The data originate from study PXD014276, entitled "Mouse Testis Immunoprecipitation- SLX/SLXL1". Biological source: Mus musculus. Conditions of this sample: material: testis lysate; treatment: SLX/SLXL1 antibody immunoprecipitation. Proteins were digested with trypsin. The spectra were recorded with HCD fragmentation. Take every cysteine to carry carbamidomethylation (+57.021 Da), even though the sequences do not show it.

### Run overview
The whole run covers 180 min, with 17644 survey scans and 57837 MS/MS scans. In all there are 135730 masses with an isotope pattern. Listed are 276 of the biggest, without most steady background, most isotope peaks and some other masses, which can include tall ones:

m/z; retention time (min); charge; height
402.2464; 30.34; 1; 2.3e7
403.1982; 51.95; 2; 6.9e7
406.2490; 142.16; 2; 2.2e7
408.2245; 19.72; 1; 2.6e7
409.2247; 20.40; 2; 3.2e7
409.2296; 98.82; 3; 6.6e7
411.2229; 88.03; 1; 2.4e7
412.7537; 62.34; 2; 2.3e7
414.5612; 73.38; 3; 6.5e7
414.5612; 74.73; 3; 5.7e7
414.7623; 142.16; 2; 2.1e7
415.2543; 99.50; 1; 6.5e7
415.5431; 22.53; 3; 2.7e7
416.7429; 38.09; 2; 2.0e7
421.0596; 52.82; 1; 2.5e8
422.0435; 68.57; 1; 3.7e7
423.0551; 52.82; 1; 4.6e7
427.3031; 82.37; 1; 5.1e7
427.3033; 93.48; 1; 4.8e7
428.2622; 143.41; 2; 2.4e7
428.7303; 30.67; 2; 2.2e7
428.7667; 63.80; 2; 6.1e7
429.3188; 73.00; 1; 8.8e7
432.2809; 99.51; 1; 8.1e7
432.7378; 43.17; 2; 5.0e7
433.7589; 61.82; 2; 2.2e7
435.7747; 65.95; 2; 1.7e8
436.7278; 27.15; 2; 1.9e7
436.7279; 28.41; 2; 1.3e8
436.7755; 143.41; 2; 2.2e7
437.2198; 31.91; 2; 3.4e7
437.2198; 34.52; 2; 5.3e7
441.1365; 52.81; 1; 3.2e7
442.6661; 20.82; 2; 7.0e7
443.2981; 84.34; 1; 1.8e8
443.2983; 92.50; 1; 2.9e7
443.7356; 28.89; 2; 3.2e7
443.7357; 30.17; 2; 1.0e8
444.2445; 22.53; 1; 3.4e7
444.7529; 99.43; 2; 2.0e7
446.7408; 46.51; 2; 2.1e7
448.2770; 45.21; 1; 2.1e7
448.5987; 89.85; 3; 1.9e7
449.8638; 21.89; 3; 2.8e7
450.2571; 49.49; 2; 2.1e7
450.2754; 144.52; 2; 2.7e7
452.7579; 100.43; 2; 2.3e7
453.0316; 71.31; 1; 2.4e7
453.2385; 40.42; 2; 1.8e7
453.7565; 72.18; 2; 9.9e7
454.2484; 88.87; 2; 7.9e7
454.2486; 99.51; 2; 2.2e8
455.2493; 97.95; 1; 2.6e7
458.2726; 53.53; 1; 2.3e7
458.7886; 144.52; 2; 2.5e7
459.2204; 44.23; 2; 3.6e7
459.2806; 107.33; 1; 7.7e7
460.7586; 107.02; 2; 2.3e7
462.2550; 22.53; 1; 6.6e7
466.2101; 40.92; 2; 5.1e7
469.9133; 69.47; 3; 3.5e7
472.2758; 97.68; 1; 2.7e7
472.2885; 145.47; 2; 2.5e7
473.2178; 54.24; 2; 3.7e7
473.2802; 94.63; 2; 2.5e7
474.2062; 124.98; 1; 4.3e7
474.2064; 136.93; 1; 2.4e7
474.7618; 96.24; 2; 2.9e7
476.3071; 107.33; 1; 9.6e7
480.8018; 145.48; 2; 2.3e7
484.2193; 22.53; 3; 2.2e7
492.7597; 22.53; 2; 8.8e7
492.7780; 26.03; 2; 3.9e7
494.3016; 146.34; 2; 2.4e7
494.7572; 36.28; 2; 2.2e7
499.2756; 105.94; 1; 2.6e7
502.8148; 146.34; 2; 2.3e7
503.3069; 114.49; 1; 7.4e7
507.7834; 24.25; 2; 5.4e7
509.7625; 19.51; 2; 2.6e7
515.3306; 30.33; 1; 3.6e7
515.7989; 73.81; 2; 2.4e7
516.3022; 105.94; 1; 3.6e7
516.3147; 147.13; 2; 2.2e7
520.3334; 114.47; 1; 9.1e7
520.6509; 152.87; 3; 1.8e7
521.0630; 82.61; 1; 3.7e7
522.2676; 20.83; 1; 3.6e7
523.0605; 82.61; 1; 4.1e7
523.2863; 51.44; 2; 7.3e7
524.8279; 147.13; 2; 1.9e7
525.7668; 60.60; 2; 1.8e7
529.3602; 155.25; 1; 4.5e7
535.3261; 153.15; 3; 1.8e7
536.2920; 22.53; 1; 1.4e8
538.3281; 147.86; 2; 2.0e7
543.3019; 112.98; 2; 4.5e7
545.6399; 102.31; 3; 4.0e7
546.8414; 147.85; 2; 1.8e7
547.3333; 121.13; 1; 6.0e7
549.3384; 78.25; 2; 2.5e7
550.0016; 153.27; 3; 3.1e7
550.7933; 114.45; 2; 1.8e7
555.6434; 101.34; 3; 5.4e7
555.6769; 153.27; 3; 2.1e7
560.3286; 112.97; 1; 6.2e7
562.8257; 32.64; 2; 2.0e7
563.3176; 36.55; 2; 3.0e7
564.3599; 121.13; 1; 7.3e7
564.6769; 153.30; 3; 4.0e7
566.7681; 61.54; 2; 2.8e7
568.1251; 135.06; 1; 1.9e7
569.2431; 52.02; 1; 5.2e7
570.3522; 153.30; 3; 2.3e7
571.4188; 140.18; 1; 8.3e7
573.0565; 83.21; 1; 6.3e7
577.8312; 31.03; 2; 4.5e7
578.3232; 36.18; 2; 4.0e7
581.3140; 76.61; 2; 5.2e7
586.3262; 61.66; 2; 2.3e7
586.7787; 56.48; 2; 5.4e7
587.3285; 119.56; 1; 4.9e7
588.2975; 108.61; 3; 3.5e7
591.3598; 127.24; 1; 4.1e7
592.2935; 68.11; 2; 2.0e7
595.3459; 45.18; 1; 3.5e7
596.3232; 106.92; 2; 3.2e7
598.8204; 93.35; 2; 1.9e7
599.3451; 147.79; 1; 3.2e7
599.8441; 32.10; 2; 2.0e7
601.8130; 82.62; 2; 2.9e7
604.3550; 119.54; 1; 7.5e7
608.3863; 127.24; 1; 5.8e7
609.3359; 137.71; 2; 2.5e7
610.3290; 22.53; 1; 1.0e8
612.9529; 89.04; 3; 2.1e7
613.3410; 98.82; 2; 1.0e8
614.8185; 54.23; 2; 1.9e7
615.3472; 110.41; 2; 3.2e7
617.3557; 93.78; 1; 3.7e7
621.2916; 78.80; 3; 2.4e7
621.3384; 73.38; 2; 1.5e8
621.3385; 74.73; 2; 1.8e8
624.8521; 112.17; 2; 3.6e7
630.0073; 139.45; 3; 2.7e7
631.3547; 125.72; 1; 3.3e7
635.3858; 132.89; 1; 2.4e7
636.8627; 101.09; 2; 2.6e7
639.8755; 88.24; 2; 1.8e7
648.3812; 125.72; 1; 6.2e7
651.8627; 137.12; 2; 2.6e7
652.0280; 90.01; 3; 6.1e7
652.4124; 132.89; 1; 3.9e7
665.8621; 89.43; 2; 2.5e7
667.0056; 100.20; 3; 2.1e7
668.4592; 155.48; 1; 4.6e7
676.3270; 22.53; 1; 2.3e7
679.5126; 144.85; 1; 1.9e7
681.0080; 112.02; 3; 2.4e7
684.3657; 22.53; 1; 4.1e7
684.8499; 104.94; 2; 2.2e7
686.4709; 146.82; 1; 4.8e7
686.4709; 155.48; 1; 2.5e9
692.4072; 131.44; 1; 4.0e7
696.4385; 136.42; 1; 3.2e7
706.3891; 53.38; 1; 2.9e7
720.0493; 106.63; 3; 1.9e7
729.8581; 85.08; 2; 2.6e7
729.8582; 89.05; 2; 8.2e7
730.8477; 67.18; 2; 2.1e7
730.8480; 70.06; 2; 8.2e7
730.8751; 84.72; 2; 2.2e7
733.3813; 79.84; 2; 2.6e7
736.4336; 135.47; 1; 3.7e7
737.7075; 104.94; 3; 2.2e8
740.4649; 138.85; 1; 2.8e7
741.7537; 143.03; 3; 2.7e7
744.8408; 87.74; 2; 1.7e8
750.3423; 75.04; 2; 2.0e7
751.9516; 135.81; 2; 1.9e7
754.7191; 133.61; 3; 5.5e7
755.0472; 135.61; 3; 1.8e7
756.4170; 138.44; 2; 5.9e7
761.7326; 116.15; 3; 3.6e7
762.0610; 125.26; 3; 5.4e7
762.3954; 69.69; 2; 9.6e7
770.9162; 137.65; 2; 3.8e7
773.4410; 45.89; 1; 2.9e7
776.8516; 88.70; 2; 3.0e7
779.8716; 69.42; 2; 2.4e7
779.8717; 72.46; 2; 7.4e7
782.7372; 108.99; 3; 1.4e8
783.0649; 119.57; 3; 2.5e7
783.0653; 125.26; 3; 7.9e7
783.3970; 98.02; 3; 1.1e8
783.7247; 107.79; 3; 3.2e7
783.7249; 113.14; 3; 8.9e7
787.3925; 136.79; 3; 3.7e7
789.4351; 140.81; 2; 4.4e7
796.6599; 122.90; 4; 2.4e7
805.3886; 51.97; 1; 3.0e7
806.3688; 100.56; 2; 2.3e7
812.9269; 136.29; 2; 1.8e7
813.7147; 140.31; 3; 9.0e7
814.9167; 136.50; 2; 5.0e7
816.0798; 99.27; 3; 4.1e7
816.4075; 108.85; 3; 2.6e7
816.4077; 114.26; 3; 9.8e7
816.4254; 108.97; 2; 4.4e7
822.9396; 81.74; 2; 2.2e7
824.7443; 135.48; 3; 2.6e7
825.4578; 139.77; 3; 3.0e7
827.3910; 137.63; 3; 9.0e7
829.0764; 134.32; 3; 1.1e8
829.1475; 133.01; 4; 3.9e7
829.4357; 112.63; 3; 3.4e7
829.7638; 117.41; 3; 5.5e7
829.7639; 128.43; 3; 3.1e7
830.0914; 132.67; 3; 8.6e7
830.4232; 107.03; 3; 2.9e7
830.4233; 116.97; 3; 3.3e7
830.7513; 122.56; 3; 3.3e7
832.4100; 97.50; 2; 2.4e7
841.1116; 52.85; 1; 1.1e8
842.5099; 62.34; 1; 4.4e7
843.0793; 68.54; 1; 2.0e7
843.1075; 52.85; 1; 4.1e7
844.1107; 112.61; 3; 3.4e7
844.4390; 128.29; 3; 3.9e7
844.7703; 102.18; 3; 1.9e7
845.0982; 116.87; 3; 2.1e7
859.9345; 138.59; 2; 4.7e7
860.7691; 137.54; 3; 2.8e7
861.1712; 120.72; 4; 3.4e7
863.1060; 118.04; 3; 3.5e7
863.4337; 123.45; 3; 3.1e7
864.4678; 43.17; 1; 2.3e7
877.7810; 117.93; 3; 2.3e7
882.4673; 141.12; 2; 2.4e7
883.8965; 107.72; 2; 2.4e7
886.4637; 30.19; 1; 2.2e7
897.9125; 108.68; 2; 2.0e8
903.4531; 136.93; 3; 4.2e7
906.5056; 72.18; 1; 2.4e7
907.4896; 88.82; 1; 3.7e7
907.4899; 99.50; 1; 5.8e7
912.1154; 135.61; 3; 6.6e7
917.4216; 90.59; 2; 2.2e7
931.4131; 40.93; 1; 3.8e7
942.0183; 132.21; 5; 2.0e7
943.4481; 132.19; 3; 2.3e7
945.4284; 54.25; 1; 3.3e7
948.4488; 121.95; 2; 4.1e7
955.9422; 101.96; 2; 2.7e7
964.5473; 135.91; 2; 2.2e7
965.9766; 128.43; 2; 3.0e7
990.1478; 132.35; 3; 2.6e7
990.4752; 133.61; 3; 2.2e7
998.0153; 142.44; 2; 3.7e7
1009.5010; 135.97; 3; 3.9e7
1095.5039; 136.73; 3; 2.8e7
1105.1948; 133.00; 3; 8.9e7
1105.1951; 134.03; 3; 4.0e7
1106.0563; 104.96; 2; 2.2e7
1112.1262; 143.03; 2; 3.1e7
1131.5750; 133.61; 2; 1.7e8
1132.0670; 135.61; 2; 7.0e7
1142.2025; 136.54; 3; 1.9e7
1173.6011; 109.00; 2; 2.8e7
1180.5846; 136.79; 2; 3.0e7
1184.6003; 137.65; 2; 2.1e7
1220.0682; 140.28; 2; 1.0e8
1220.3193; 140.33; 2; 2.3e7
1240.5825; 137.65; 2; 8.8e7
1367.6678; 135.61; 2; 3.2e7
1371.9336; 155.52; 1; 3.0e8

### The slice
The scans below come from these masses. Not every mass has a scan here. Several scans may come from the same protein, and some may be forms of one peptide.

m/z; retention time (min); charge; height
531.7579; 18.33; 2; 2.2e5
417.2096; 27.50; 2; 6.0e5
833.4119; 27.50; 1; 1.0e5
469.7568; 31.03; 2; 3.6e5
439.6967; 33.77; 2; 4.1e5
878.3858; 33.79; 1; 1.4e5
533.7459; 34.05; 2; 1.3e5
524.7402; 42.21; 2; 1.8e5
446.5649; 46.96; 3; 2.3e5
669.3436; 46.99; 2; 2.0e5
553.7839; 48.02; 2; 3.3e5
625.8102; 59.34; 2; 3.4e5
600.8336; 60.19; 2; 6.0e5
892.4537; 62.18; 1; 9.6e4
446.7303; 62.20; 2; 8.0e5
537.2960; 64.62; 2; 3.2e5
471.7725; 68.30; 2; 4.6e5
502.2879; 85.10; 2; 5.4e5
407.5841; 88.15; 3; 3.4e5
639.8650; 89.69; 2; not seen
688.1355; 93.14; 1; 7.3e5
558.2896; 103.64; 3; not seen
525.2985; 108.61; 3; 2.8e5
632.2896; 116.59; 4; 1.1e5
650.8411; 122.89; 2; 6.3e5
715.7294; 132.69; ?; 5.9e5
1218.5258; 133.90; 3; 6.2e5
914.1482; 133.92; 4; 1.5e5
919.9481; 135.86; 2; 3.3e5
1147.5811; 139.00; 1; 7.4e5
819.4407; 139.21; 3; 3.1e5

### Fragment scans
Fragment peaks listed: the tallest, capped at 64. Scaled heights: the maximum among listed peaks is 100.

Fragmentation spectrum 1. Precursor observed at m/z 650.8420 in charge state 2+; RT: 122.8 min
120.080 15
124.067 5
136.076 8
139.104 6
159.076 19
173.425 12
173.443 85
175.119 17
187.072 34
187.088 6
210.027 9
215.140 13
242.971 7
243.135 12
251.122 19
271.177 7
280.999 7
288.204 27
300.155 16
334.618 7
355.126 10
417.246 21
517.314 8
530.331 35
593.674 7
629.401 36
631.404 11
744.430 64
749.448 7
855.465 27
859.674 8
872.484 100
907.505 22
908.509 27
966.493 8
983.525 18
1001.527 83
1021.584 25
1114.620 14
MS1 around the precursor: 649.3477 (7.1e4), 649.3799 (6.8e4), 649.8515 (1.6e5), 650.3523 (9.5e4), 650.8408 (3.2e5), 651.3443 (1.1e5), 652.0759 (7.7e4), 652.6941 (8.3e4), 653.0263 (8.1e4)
Putative peptide: DALEQDVLELR
Assignment confidence: 0.99
Fragment ions:
ion	m/z
a(2)	159.076
y(1)	175.119
b(2)	187.072
LE-CO internal	215.140
LE internal	243.135
y(2)-NH3	271.177
y(2)	288.204
b(3)	300.155
y(3)	417.246
y(4)	530.331
y(5)	629.401
y(6)	744.430
y(7)-NH3	855.465
y(7)	872.484
y(8)-H2O	983.525
y(8)	1001.527
y(9)	1114.620

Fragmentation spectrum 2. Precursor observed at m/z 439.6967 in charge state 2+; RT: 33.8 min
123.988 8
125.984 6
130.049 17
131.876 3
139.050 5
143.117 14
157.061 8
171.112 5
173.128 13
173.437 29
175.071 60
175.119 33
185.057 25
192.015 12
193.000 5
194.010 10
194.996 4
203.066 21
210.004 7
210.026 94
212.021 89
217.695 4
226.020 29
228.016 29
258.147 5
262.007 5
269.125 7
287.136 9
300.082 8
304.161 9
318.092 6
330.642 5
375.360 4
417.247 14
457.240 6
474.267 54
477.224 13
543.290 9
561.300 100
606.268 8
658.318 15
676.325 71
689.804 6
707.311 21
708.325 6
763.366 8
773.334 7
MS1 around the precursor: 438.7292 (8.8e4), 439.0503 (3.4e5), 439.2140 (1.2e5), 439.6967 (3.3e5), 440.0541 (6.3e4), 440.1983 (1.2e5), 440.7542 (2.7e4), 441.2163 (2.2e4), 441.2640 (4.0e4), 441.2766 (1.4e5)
Putative peptide: DSDSGLER
Assignment confidence: 0.99
Fragment ions:
ion	m/z
GL-CO internal	143.117
GL internal	171.112
a(2)	175.071
y(1)	175.119
b(2)-H2O	185.057
b(2)	203.066
SGL internal	258.147
y(2)-NH3	287.136
b(3)-H2O	300.082
y(2)	304.161
b(3)	318.092
y(3)	417.247
y(4)-NH3	457.240
y(4)	474.267
y(5)-H2O	543.290
y(5)	561.300
y(6)-H2O	658.318
y(6)	676.325
y(7)	763.366

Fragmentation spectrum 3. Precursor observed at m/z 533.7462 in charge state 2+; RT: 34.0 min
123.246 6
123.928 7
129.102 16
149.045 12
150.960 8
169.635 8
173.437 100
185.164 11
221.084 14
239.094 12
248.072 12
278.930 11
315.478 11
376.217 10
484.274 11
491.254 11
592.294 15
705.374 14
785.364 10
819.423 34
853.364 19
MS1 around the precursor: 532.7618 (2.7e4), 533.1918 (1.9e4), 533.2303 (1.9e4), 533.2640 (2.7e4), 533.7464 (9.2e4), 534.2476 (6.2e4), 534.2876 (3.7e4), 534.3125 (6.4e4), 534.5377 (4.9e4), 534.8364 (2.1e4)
Putative peptide: SCNLTDTQK
Assignment confidence: 0.99
Fragment ions:
ion	m/z
y(1)-H2O	129.102
b(2)	248.072
y(3)	376.217
y(4)	491.254
y(5)	592.294
y(6)	705.374
y(7)	819.423

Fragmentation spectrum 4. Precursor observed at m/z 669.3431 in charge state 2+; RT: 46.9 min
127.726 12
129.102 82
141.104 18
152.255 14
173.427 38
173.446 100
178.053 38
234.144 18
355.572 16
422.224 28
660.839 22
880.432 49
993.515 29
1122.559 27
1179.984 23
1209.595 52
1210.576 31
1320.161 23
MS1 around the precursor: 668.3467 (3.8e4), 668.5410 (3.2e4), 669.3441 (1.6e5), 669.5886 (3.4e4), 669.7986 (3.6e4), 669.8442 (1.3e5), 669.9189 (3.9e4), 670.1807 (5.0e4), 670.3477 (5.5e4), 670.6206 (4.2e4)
Putative peptide: KSELSEELSTSK
Assignment confidence: 0.99
Fragment ions:
ion	m/z
y(1)-H2O	129.102
y(2)	234.144
y(4)	422.224
p-NH3^2	660.839
y(8)	880.432
y(9)	993.515
y(10)	1122.559
y(11)	1209.595

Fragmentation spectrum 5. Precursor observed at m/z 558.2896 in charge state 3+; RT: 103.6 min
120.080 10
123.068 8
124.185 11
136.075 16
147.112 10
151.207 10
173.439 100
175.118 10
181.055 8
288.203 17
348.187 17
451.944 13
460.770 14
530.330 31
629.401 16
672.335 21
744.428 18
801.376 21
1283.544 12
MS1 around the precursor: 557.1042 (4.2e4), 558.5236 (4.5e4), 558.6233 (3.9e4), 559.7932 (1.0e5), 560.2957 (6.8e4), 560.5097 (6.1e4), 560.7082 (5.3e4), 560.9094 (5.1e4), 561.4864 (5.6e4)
Compared with scan 1, this peptide measures about 372.18 Da heavier. The peaks in common include scan 1's y(1), y(2), y(4), y(5) and y(6). Moved by the same mass: scan 1's b(3) to 672.335 (b(6) here).
Putative peptide: SERDALEQDVLELR
Assignment confidence: 0.99
Fragment ions:
ion	m/z
y(1)	175.118
y(2)	288.203
y(4)	530.330
y(5)	629.401
b(6)	672.335
y(6)	744.428
b(7)	801.376

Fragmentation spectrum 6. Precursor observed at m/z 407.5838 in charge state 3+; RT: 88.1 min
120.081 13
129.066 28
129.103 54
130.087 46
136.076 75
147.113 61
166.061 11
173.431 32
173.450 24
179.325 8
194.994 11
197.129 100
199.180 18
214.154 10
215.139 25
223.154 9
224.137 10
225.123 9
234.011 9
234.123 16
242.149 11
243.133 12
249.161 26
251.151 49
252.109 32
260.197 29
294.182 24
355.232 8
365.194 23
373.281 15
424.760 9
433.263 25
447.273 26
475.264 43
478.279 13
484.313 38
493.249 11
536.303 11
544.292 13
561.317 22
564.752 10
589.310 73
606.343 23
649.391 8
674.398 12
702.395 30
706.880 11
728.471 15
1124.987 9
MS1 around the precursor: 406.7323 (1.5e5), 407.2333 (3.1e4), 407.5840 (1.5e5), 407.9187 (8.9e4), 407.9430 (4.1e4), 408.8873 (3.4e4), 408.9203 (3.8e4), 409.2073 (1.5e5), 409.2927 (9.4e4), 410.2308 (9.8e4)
Putative peptide: EILHNIQLLK
Assignment confidence: 0.95
Fragment ions:
ion	m/z
y(1)-H2O	129.103
y(1)-NH3	130.087
y(1)	147.113
a(2)	215.139
b(2)-H2O	225.123
b(2)	243.133
y(2)	260.197
IQL internal	355.232
LHN internal	365.194
y(3)	373.281
y(7)-NH3^2	424.760
y(7)^2	433.263
b(4)-H2O	475.264
ILHN internal	478.279
y(4)-NH3	484.313
HNIQ internal	493.249
b(5)-H2O	589.310
b(6)-H2O	702.395
y(6)	728.471

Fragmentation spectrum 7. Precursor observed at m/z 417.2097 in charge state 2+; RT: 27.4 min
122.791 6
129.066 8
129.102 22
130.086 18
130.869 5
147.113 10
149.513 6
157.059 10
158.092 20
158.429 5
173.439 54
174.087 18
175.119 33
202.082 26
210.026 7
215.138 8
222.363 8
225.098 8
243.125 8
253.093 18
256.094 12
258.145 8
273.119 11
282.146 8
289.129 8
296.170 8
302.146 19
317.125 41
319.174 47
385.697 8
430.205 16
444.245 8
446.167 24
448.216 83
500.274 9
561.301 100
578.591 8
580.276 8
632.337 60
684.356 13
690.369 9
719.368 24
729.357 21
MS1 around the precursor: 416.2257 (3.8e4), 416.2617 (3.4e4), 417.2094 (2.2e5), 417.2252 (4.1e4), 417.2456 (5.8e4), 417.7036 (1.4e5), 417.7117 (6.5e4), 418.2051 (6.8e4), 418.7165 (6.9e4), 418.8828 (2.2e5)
Putative peptide: NSAIESGR
Assignment confidence: 0.99
Fragment ions:
ion	m/z
y(1)-NH3	158.092
a(2)	174.087
y(1)	175.119
b(2)	202.082
b(3)-NH3	256.094
b(3)	273.119
y(3)-NH3	302.146
y(3)	319.174
y(4)-H2O	430.205
y(4)	448.216
y(5)	561.301
y(6)	632.337
y(7)	719.368

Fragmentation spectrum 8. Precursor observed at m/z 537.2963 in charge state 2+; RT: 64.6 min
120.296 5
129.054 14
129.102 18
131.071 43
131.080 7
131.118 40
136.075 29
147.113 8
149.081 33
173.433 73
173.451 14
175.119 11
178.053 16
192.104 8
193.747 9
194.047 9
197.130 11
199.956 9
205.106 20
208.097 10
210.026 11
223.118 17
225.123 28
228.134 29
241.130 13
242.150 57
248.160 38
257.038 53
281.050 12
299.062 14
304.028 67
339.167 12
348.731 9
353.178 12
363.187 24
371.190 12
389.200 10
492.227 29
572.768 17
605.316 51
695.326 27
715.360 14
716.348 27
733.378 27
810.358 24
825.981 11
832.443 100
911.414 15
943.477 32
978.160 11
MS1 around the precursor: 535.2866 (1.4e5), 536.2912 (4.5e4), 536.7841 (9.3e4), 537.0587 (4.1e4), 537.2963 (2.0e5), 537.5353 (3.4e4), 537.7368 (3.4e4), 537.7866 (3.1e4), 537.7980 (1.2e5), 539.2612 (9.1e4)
Putative peptide: LQVQLEDTK
Assignment confidence: 0.99
Fragment ions:
ion	m/z
y(1)-H2O	129.102
y(1)	147.113
b(2)-NH3	225.123
b(2)	242.150
y(2)	248.160
y(3)	363.187
QLE internal	371.190
y(4)	492.227
y(5)	605.316
y(6)-H2O	715.360
y(6)-NH3	716.348
y(6)	733.378
y(7)	832.443
y(8)-NH3	943.477

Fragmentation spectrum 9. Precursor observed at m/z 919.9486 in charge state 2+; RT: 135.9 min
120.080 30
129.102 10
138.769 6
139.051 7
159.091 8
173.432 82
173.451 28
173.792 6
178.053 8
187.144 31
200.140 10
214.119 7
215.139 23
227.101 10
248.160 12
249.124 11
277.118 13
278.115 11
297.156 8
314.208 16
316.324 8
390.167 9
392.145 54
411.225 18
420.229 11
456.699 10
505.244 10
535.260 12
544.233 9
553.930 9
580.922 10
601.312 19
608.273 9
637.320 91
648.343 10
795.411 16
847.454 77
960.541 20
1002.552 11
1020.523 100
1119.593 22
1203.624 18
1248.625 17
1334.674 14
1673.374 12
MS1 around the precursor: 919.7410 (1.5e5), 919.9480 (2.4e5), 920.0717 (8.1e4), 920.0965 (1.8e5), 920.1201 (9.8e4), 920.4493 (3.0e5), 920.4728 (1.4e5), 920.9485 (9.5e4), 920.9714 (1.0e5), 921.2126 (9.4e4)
Putative peptide: FEDLMENLPLPEYTK
Assignment confidence: 0.99
Fragment ions:
ion	m/z
Imm-F	120.080
y(1)-H2O	129.102
y(2)	248.160
a(2)	249.124
b(2)	277.118
PEY internal	390.167
b(3)	392.145
y(3)	411.225
y(5)	637.320
y(7)	847.454
y(8)	960.541
y(10)	1203.624
y(11)	1334.674
Probable co-eluting peptide: TLVNYEVPQFLDCLK, 2+, precursor 919.97. Ions: b(2) 215.139, b(3) 314.208, y(3) 420.229, y(5) 648.343, y(6) 795.411, y(8) 1020.523, y(9) 1119.593, y(10) 1248.625

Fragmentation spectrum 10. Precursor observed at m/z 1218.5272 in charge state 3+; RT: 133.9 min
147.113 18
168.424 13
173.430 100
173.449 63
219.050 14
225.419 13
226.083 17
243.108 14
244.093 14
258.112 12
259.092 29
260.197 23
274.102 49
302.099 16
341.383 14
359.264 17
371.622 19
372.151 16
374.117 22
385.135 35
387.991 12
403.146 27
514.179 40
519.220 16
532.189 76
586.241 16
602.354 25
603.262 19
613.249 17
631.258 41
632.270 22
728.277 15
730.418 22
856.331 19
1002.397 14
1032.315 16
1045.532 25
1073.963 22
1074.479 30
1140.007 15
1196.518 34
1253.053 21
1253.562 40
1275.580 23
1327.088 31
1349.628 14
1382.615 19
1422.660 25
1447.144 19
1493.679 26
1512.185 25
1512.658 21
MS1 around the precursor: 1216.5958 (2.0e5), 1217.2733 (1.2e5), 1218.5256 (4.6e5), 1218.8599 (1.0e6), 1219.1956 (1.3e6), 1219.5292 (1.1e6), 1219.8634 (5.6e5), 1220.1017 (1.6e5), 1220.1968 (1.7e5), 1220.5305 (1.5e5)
Putative peptide: TGDEEVNQEFINMNESDAHAFDDEWQNEVLK
Assignment confidence: 0.99
Fragment ions:
ion	m/z
y(1)	147.113
NE-H2O internal	226.083
NQ internal	243.108
NE internal	244.093
EE internal	259.092
y(2)	260.197
b(3)	274.102
GDE internal	302.099
y(3)	359.264
NQE internal	372.151
DEE internal	374.117
b(4)-H2O	385.135
b(4)	403.146
b(5)-H2O	514.179
NQEF internal	519.220
b(5)	532.189
y(5)	602.354
a(6)	603.262
b(6)-H2O	613.249
b(6)	631.258
b(7)-NH3	728.277
y(6)	730.418
b(8)-NH3	856.331
b(9)	1002.397
y(8)	1045.532
y(18)^2	1073.963
y(20)^2	1196.518
y(21)^2	1253.053
y(21)^2 iso1	1253.562
y(10)	1275.580
y(23)-NH3^2	1382.615
y(11)	1422.660
y(12)	1493.679
y(25)^2	1512.185

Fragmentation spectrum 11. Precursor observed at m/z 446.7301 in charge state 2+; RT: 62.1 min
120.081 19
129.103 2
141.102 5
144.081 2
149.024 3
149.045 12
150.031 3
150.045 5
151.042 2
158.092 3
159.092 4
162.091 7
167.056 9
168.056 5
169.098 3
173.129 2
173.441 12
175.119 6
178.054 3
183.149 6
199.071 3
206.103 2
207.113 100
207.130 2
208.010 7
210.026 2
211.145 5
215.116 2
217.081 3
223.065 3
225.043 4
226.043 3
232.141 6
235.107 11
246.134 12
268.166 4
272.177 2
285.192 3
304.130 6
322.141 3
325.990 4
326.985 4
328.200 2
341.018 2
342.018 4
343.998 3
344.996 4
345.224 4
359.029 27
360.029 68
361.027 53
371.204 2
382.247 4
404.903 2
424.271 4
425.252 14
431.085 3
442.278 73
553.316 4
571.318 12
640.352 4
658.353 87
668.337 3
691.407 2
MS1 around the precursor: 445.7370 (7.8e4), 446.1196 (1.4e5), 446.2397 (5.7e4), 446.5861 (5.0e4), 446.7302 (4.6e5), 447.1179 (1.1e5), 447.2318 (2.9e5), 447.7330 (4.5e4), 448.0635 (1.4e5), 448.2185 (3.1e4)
Putative peptide: SFSEPLGR
Assignment confidence: 0.99
Fragment ions:
ion	m/z
Imm-F	120.081
y(1)-NH3	158.092
y(1)	175.119
PL-CO internal	183.149
SE-H2O internal	199.071
a(2)	207.113
PL internal	211.145
y(2)-NH3	215.116
SE internal	217.081
y(2)	232.141
b(2)	235.107
PLG internal	268.166
b(3)-H2O	304.130
b(3)	322.141
y(3)-NH3	328.200
y(3)	345.224
y(4)-H2O	424.271
y(4)-NH3	425.252
y(4)	442.278
y(5)-H2O	553.316
y(5)	571.318
y(6)	658.353

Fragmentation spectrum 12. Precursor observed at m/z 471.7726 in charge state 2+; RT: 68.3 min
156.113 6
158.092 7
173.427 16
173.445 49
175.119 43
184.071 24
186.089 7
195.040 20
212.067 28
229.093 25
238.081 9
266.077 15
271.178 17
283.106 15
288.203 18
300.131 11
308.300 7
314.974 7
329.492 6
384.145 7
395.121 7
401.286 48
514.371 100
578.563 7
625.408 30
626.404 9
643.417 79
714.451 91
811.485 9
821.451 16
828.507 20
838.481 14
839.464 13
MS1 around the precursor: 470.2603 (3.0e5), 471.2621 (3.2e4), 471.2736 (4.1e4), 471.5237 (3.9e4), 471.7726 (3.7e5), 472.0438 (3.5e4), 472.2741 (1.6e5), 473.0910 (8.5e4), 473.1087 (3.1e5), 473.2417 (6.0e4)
Putative peptide: NNAELLIR
Assignment confidence: 0.99
Fragment ions:
ion	m/z
y(1)-NH3	158.092
y(1)	175.119
NA internal	186.089
b(2)-NH3	212.067
b(2)	229.093
y(2)-NH3	271.178
b(3)-NH3	283.106
y(2)	288.203
b(3)	300.131
y(3)	401.286
y(4)	514.371
y(5)-H2O	625.408
y(5)	643.417
y(6)	714.451

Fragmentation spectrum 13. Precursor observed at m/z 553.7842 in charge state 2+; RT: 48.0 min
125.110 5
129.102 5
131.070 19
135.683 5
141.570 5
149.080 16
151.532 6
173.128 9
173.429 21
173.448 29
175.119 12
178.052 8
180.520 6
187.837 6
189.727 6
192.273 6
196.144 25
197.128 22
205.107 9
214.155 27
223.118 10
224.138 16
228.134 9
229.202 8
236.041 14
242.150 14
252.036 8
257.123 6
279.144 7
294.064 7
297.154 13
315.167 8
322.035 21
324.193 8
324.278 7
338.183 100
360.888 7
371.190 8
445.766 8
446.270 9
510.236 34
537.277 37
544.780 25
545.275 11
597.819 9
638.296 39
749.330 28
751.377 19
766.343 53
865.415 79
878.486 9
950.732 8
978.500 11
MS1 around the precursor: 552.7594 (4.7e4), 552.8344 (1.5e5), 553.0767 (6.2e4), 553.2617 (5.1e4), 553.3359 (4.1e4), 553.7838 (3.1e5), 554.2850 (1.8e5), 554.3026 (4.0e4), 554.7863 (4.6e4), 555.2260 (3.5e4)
Putative peptide: QLVQQGDYR
Assignment confidence: 0.99
Fragment ions:
ion	m/z
y(1)	175.119
a(2)	214.155
b(2)-H2O	224.138
VQ internal	228.134
b(2)	242.150
QQ internal	257.123
b(3)-NH3	324.193
y(2)	338.183
y(4)	510.236
p-H2O^2	544.780
p-NH3^2	545.275
y(5)	638.296
y(6)-NH3	749.330
b(7)-H2O	751.377
y(6)	766.343
y(7)	865.415
y(8)	978.500

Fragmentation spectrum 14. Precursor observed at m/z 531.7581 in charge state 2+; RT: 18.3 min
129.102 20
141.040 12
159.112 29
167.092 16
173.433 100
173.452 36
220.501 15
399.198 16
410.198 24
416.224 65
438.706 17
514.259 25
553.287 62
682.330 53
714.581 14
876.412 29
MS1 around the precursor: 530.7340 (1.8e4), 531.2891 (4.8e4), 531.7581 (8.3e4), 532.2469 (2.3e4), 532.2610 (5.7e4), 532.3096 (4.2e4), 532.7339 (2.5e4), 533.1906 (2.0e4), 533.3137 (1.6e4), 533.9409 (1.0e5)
Putative peptide: SVGHEHPGSR
Assignment confidence: 0.99
Fragment ions:
ion	m/z
a(2)	159.112
y(4)-NH3	399.198
y(7)^2	410.198
y(4)	416.224
y(8)^2	438.706
y(5)	553.287
y(6)	682.330
y(8)	876.412

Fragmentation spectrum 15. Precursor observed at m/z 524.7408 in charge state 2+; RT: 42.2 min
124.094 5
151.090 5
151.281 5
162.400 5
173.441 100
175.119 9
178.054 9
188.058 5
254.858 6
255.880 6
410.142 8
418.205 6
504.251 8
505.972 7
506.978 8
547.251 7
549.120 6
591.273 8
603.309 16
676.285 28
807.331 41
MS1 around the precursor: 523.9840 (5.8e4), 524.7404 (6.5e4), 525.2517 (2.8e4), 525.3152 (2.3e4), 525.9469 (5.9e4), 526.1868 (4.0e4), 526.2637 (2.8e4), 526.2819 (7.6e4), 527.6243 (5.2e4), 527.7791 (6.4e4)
Putative peptide: GAIMEENER
Assignment confidence: 0.99
Fragment ions:
ion	m/z
y(1)	175.119
y(3)	418.205
y(4)	547.251
y(5)	676.285
y(6)	807.331

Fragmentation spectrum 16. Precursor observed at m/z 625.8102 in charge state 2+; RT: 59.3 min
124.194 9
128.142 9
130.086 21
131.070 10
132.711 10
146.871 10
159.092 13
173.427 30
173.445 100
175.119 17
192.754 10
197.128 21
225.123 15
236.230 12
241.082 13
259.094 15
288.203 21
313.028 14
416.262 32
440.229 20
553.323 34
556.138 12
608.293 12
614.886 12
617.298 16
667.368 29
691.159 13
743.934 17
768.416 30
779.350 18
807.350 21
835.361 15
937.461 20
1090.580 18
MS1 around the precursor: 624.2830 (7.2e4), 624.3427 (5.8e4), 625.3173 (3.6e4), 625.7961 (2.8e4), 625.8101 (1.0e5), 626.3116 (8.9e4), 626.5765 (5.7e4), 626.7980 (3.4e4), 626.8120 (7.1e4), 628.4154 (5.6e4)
Putative peptide: [-17.0265]-QLEETNHQLR
Assignment confidence: 0.99
Fragment ions:
ion	m/z
y(1)	175.119
a(2)	197.128
b(2)	225.123
y(2)	288.203
y(3)	416.262
y(7)-H2O^2	440.229
y(4)	553.323
p-NH3^2	617.298
y(5)	667.368
y(6)	768.416
b(7)	835.361

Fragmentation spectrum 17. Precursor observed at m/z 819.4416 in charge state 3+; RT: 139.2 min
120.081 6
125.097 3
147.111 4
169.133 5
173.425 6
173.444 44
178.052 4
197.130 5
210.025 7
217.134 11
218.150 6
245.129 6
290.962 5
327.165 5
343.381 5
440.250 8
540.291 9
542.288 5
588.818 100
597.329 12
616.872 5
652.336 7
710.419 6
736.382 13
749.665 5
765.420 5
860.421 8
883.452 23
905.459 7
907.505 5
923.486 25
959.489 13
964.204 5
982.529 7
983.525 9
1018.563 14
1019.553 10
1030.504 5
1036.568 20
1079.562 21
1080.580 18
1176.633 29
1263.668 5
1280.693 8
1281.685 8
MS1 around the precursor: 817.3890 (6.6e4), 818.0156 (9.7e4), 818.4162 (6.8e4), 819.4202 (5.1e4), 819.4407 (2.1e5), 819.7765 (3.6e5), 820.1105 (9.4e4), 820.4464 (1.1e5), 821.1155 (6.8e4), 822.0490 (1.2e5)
Putative peptide: LPQTPLDTGIPFPPVFSSSSAVAK
Assignment confidence: 0.90
Fragment ions:
ion	m/z
Imm-F	120.081
y(1)	147.111
PV-CO internal	169.133
PV internal	197.130
PF-CO internal	217.134
y(2)	218.150
PF internal	245.129
PQT internal	327.165
b(4)	440.250
y(11)^2	540.291
y(12)^2	588.818
PLDTGI internal	597.329
y(8)	736.382
b(7)	765.420
y(9)	883.452
b(9)	923.486
y(10)	982.529
b(10)-H2O	1018.563
b(10)-NH3	1019.553
b(10)	1036.568
y(11)	1079.562
y(12)	1176.633
b(12)-NH3	1263.668
b(12)	1280.693
b(12) iso1	1281.685

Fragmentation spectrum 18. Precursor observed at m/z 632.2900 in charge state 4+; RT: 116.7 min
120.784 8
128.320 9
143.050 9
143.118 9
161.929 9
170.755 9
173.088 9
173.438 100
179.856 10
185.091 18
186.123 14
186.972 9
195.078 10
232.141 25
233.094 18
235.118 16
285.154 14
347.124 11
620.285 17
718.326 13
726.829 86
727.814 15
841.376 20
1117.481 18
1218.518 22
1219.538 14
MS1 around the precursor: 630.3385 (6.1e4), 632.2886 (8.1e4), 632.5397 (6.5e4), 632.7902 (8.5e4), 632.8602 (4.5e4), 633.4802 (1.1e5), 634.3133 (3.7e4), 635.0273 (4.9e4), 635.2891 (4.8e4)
Putative peptide: EMAMGLNVLDPHTSHSWLCDGR
Assignment confidence: 0.60
Alternative assignments: another sequence or form, probability 0.40
Fragment ions:
ion	m/z
y(2)	232.141
a(2)	233.094
GLN internal	285.154
y(5)	620.285
y(12)-NH3^2	718.326
y(12)^2	726.829
y(9)	1117.481
y(10)	1218.518

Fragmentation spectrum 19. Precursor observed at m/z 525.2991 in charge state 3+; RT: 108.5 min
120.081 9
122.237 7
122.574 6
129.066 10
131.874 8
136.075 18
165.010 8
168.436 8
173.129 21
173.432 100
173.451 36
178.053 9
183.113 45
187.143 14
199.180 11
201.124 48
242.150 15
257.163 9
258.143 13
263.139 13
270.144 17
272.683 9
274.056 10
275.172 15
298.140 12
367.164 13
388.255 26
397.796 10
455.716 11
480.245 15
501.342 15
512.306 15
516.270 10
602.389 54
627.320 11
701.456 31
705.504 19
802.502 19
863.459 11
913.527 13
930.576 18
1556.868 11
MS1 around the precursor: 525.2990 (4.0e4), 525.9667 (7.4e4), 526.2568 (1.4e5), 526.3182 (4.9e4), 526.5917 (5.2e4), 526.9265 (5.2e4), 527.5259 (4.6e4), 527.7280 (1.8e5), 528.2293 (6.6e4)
Putative peptide: EVSSLQQTVTLLQK
Assignment confidence: 0.99
Fragment ions:
ion	m/z
a(2)	201.124
y(2)-H2O	257.163
y(2)-NH3	258.143
y(2)	275.172
b(3)-H2O	298.140
y(3)	388.255
y(4)	501.342
b(5)	516.270
y(5)	602.389
y(6)	701.456
y(7)	802.502
y(8)-NH3	913.527
y(8)	930.576

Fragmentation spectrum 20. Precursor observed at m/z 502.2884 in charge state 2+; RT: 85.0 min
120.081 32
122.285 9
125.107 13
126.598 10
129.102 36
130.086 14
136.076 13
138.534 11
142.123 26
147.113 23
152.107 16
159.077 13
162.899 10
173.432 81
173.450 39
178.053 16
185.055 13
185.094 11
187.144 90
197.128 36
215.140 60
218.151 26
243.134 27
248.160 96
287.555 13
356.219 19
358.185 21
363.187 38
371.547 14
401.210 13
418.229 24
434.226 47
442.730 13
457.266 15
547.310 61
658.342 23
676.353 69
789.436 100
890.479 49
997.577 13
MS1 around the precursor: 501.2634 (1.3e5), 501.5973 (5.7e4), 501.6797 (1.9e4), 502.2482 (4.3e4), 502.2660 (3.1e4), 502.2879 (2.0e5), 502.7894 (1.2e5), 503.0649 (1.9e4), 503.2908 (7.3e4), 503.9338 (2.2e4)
Putative peptide: LTLELADTK
Assignment confidence: 0.99
Fragment ions:
ion	m/z
y(1)-H2O	129.102
y(1)-NH3	130.086
y(1)	147.113
a(2)	187.144
b(2)-H2O	197.128
b(2)	215.140
LE internal	243.134
y(2)	248.160
LEL internal	356.219
y(3)	363.187
y(4)	434.226
b(4)	457.266
y(5)	547.310
y(6)-H2O	658.342
y(6)	676.353
y(7)	789.436
y(8)	890.479

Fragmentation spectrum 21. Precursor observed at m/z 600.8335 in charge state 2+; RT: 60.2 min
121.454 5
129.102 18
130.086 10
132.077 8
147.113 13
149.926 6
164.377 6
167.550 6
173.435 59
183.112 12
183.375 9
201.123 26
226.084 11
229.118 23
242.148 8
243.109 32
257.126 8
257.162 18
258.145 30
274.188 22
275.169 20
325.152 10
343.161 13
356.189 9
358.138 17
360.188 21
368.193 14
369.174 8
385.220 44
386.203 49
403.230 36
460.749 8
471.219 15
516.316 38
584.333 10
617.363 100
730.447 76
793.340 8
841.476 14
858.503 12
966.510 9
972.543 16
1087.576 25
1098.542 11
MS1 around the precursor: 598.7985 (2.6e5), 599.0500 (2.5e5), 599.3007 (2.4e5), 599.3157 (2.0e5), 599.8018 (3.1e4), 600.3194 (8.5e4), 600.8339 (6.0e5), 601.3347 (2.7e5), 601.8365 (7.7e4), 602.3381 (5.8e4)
Putative peptide: LDNQLTIQQK
Assignment confidence: 0.99
Fragment ions:
ion	m/z
y(1)-H2O	129.102
y(1)-NH3	130.086
y(1)	147.113
a(2)	201.123
b(2)	229.118
QL internal	242.148
NQ internal	243.109
QQ internal	257.126
y(2)-H2O	257.162
y(2)-NH3	258.145
y(2)	275.169
b(3)-H2O	325.152
b(3)	343.161
DNQ internal	358.138
y(3)-H2O	385.220
y(3)-NH3	386.203
y(3)	403.230
b(4)	471.219
y(4)	516.316
y(5)	617.363
y(6)	730.447
y(7)-NH3	841.476
y(7)	858.503
y(8)	972.543
y(9)	1087.576

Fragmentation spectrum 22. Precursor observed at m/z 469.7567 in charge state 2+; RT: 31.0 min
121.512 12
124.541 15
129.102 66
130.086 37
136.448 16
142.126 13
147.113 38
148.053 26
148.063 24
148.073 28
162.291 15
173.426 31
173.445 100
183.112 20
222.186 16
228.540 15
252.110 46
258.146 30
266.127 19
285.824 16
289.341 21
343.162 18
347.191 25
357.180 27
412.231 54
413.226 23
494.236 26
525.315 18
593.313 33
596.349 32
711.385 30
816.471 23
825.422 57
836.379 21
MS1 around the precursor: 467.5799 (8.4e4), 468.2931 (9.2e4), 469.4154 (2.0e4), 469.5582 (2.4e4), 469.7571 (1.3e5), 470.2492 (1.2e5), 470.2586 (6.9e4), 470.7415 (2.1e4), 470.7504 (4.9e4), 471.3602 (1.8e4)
Putative peptide: LNDALHQK
Assignment confidence: 0.99
Fragment ions:
ion	m/z
y(1)-H2O	129.102
y(1)-NH3	130.086
y(1)	147.113
y(2)-NH3	258.146
b(3)	343.162
y(6)-H2O^2	347.191
y(3)	412.231
y(4)	525.315
y(5)	596.349
y(6)	711.385
y(7)	825.422

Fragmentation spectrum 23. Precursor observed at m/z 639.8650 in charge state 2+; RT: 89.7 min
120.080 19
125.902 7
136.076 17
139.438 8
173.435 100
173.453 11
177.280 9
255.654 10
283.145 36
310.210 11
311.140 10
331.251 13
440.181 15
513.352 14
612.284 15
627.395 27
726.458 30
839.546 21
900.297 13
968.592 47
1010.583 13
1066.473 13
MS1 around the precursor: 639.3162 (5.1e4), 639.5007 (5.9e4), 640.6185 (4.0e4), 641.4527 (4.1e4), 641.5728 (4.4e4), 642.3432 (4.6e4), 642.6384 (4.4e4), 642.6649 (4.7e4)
Putative peptide: FYELVNPLRK
Assignment confidence: 0.99
Fragment ions:
ion	m/z
Imm-F	120.080
Imm-Y	136.076
a(2)	283.145
b(2)	311.140
b(3)	440.181
y(4)	513.352
y(5)	627.395
y(6)	726.458
y(7)	839.546
y(8)	968.592

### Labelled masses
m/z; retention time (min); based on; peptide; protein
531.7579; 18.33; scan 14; SVGHEHPGSR; Mlf1
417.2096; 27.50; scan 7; NSAIESGR; Mlf1
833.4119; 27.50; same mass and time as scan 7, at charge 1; NSAIESGR; Mlf1
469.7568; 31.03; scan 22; LNDALHQK; Pibf1
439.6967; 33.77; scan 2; DSDSGLER; Mlf1
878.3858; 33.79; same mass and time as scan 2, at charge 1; DSDSGLER; Mlf1
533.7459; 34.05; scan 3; SCNLTDTQK; Kdm3b
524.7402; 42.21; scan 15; GAIMEENER; Zbtb1
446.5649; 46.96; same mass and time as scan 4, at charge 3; KSELSEELSTSK; Pibf1
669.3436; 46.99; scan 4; KSELSEELSTSK; Pibf1
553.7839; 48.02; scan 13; QLVQQGDYR; Pibf1
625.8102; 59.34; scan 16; [-17.0265]-QLEETNHQLR; Pibf1
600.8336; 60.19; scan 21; LDNQLTIQQK; Pibf1
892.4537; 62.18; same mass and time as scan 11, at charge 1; SFSEPLGR; Mlf1
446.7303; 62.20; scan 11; SFSEPLGR; Mlf1
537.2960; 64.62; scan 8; LQVQLEDTK; Pibf1
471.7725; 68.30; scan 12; NNAELLIR; Pibf1
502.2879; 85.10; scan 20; LTLELADTK; Pibf1
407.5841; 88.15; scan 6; EILHNIQLLK; Pibf1
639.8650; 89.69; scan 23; FYELVNPLRK; Pibf1
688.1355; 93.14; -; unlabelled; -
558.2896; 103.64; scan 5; SERDALEQDVLELR; Pibf1
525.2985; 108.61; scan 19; EVSSLQQTVTLLQK; Pibf1
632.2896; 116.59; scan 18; EMAMGLNVLDPHTSHSWLCDGR (uncertain); Kdm3b, if the peptide is right
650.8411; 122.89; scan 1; DALEQDVLELR; Pibf1
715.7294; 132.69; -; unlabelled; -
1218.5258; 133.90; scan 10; TGDEEVNQEFINMNESDAHAFDDEWQNEVLK; Mlf1
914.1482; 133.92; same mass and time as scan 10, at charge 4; TGDEEVNQEFINMNESDAHAFDDEWQNEVLK; Mlf1
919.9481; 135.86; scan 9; FEDLMENLPLPEYTK; Kdm3b
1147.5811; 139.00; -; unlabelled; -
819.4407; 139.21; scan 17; LPQTPLDTGIPFPPVFSSSSAVAK; Kdm3b

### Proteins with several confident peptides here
- Scans 1, 4, 5, 6, 8, 12, 13, 16, 19, 20, 21, 22 and 23: 13 peptides of Progesterone immunomodulatory binding factor 1 (Pibf1, E9Q6K3). These scans cover residues 55-64, 92-99, 106-115, 137-146, 187-196, 205-216, 232-239, 243-260, 269-282, 305-318 and 344-352 of its 756 residues.
- Scans 2, 7, 10, 11 and 14: 5 peptides of Myeloid leukemia factor 1 (Mlf1, Q9QWV4). These scans cover residues 32-39, 146-153, 175-205, 219-228 and 239-246 of its 267 residues.
- Scans 3, 9 and 17: 3 peptides of Lysine-specific demethylase 3B (Kdm3b, Q6ZPY7). These scans cover residues 1305-1328, 1357-1365 and 1503-1517 of its 1762 residues. Scan 18 may belong here too.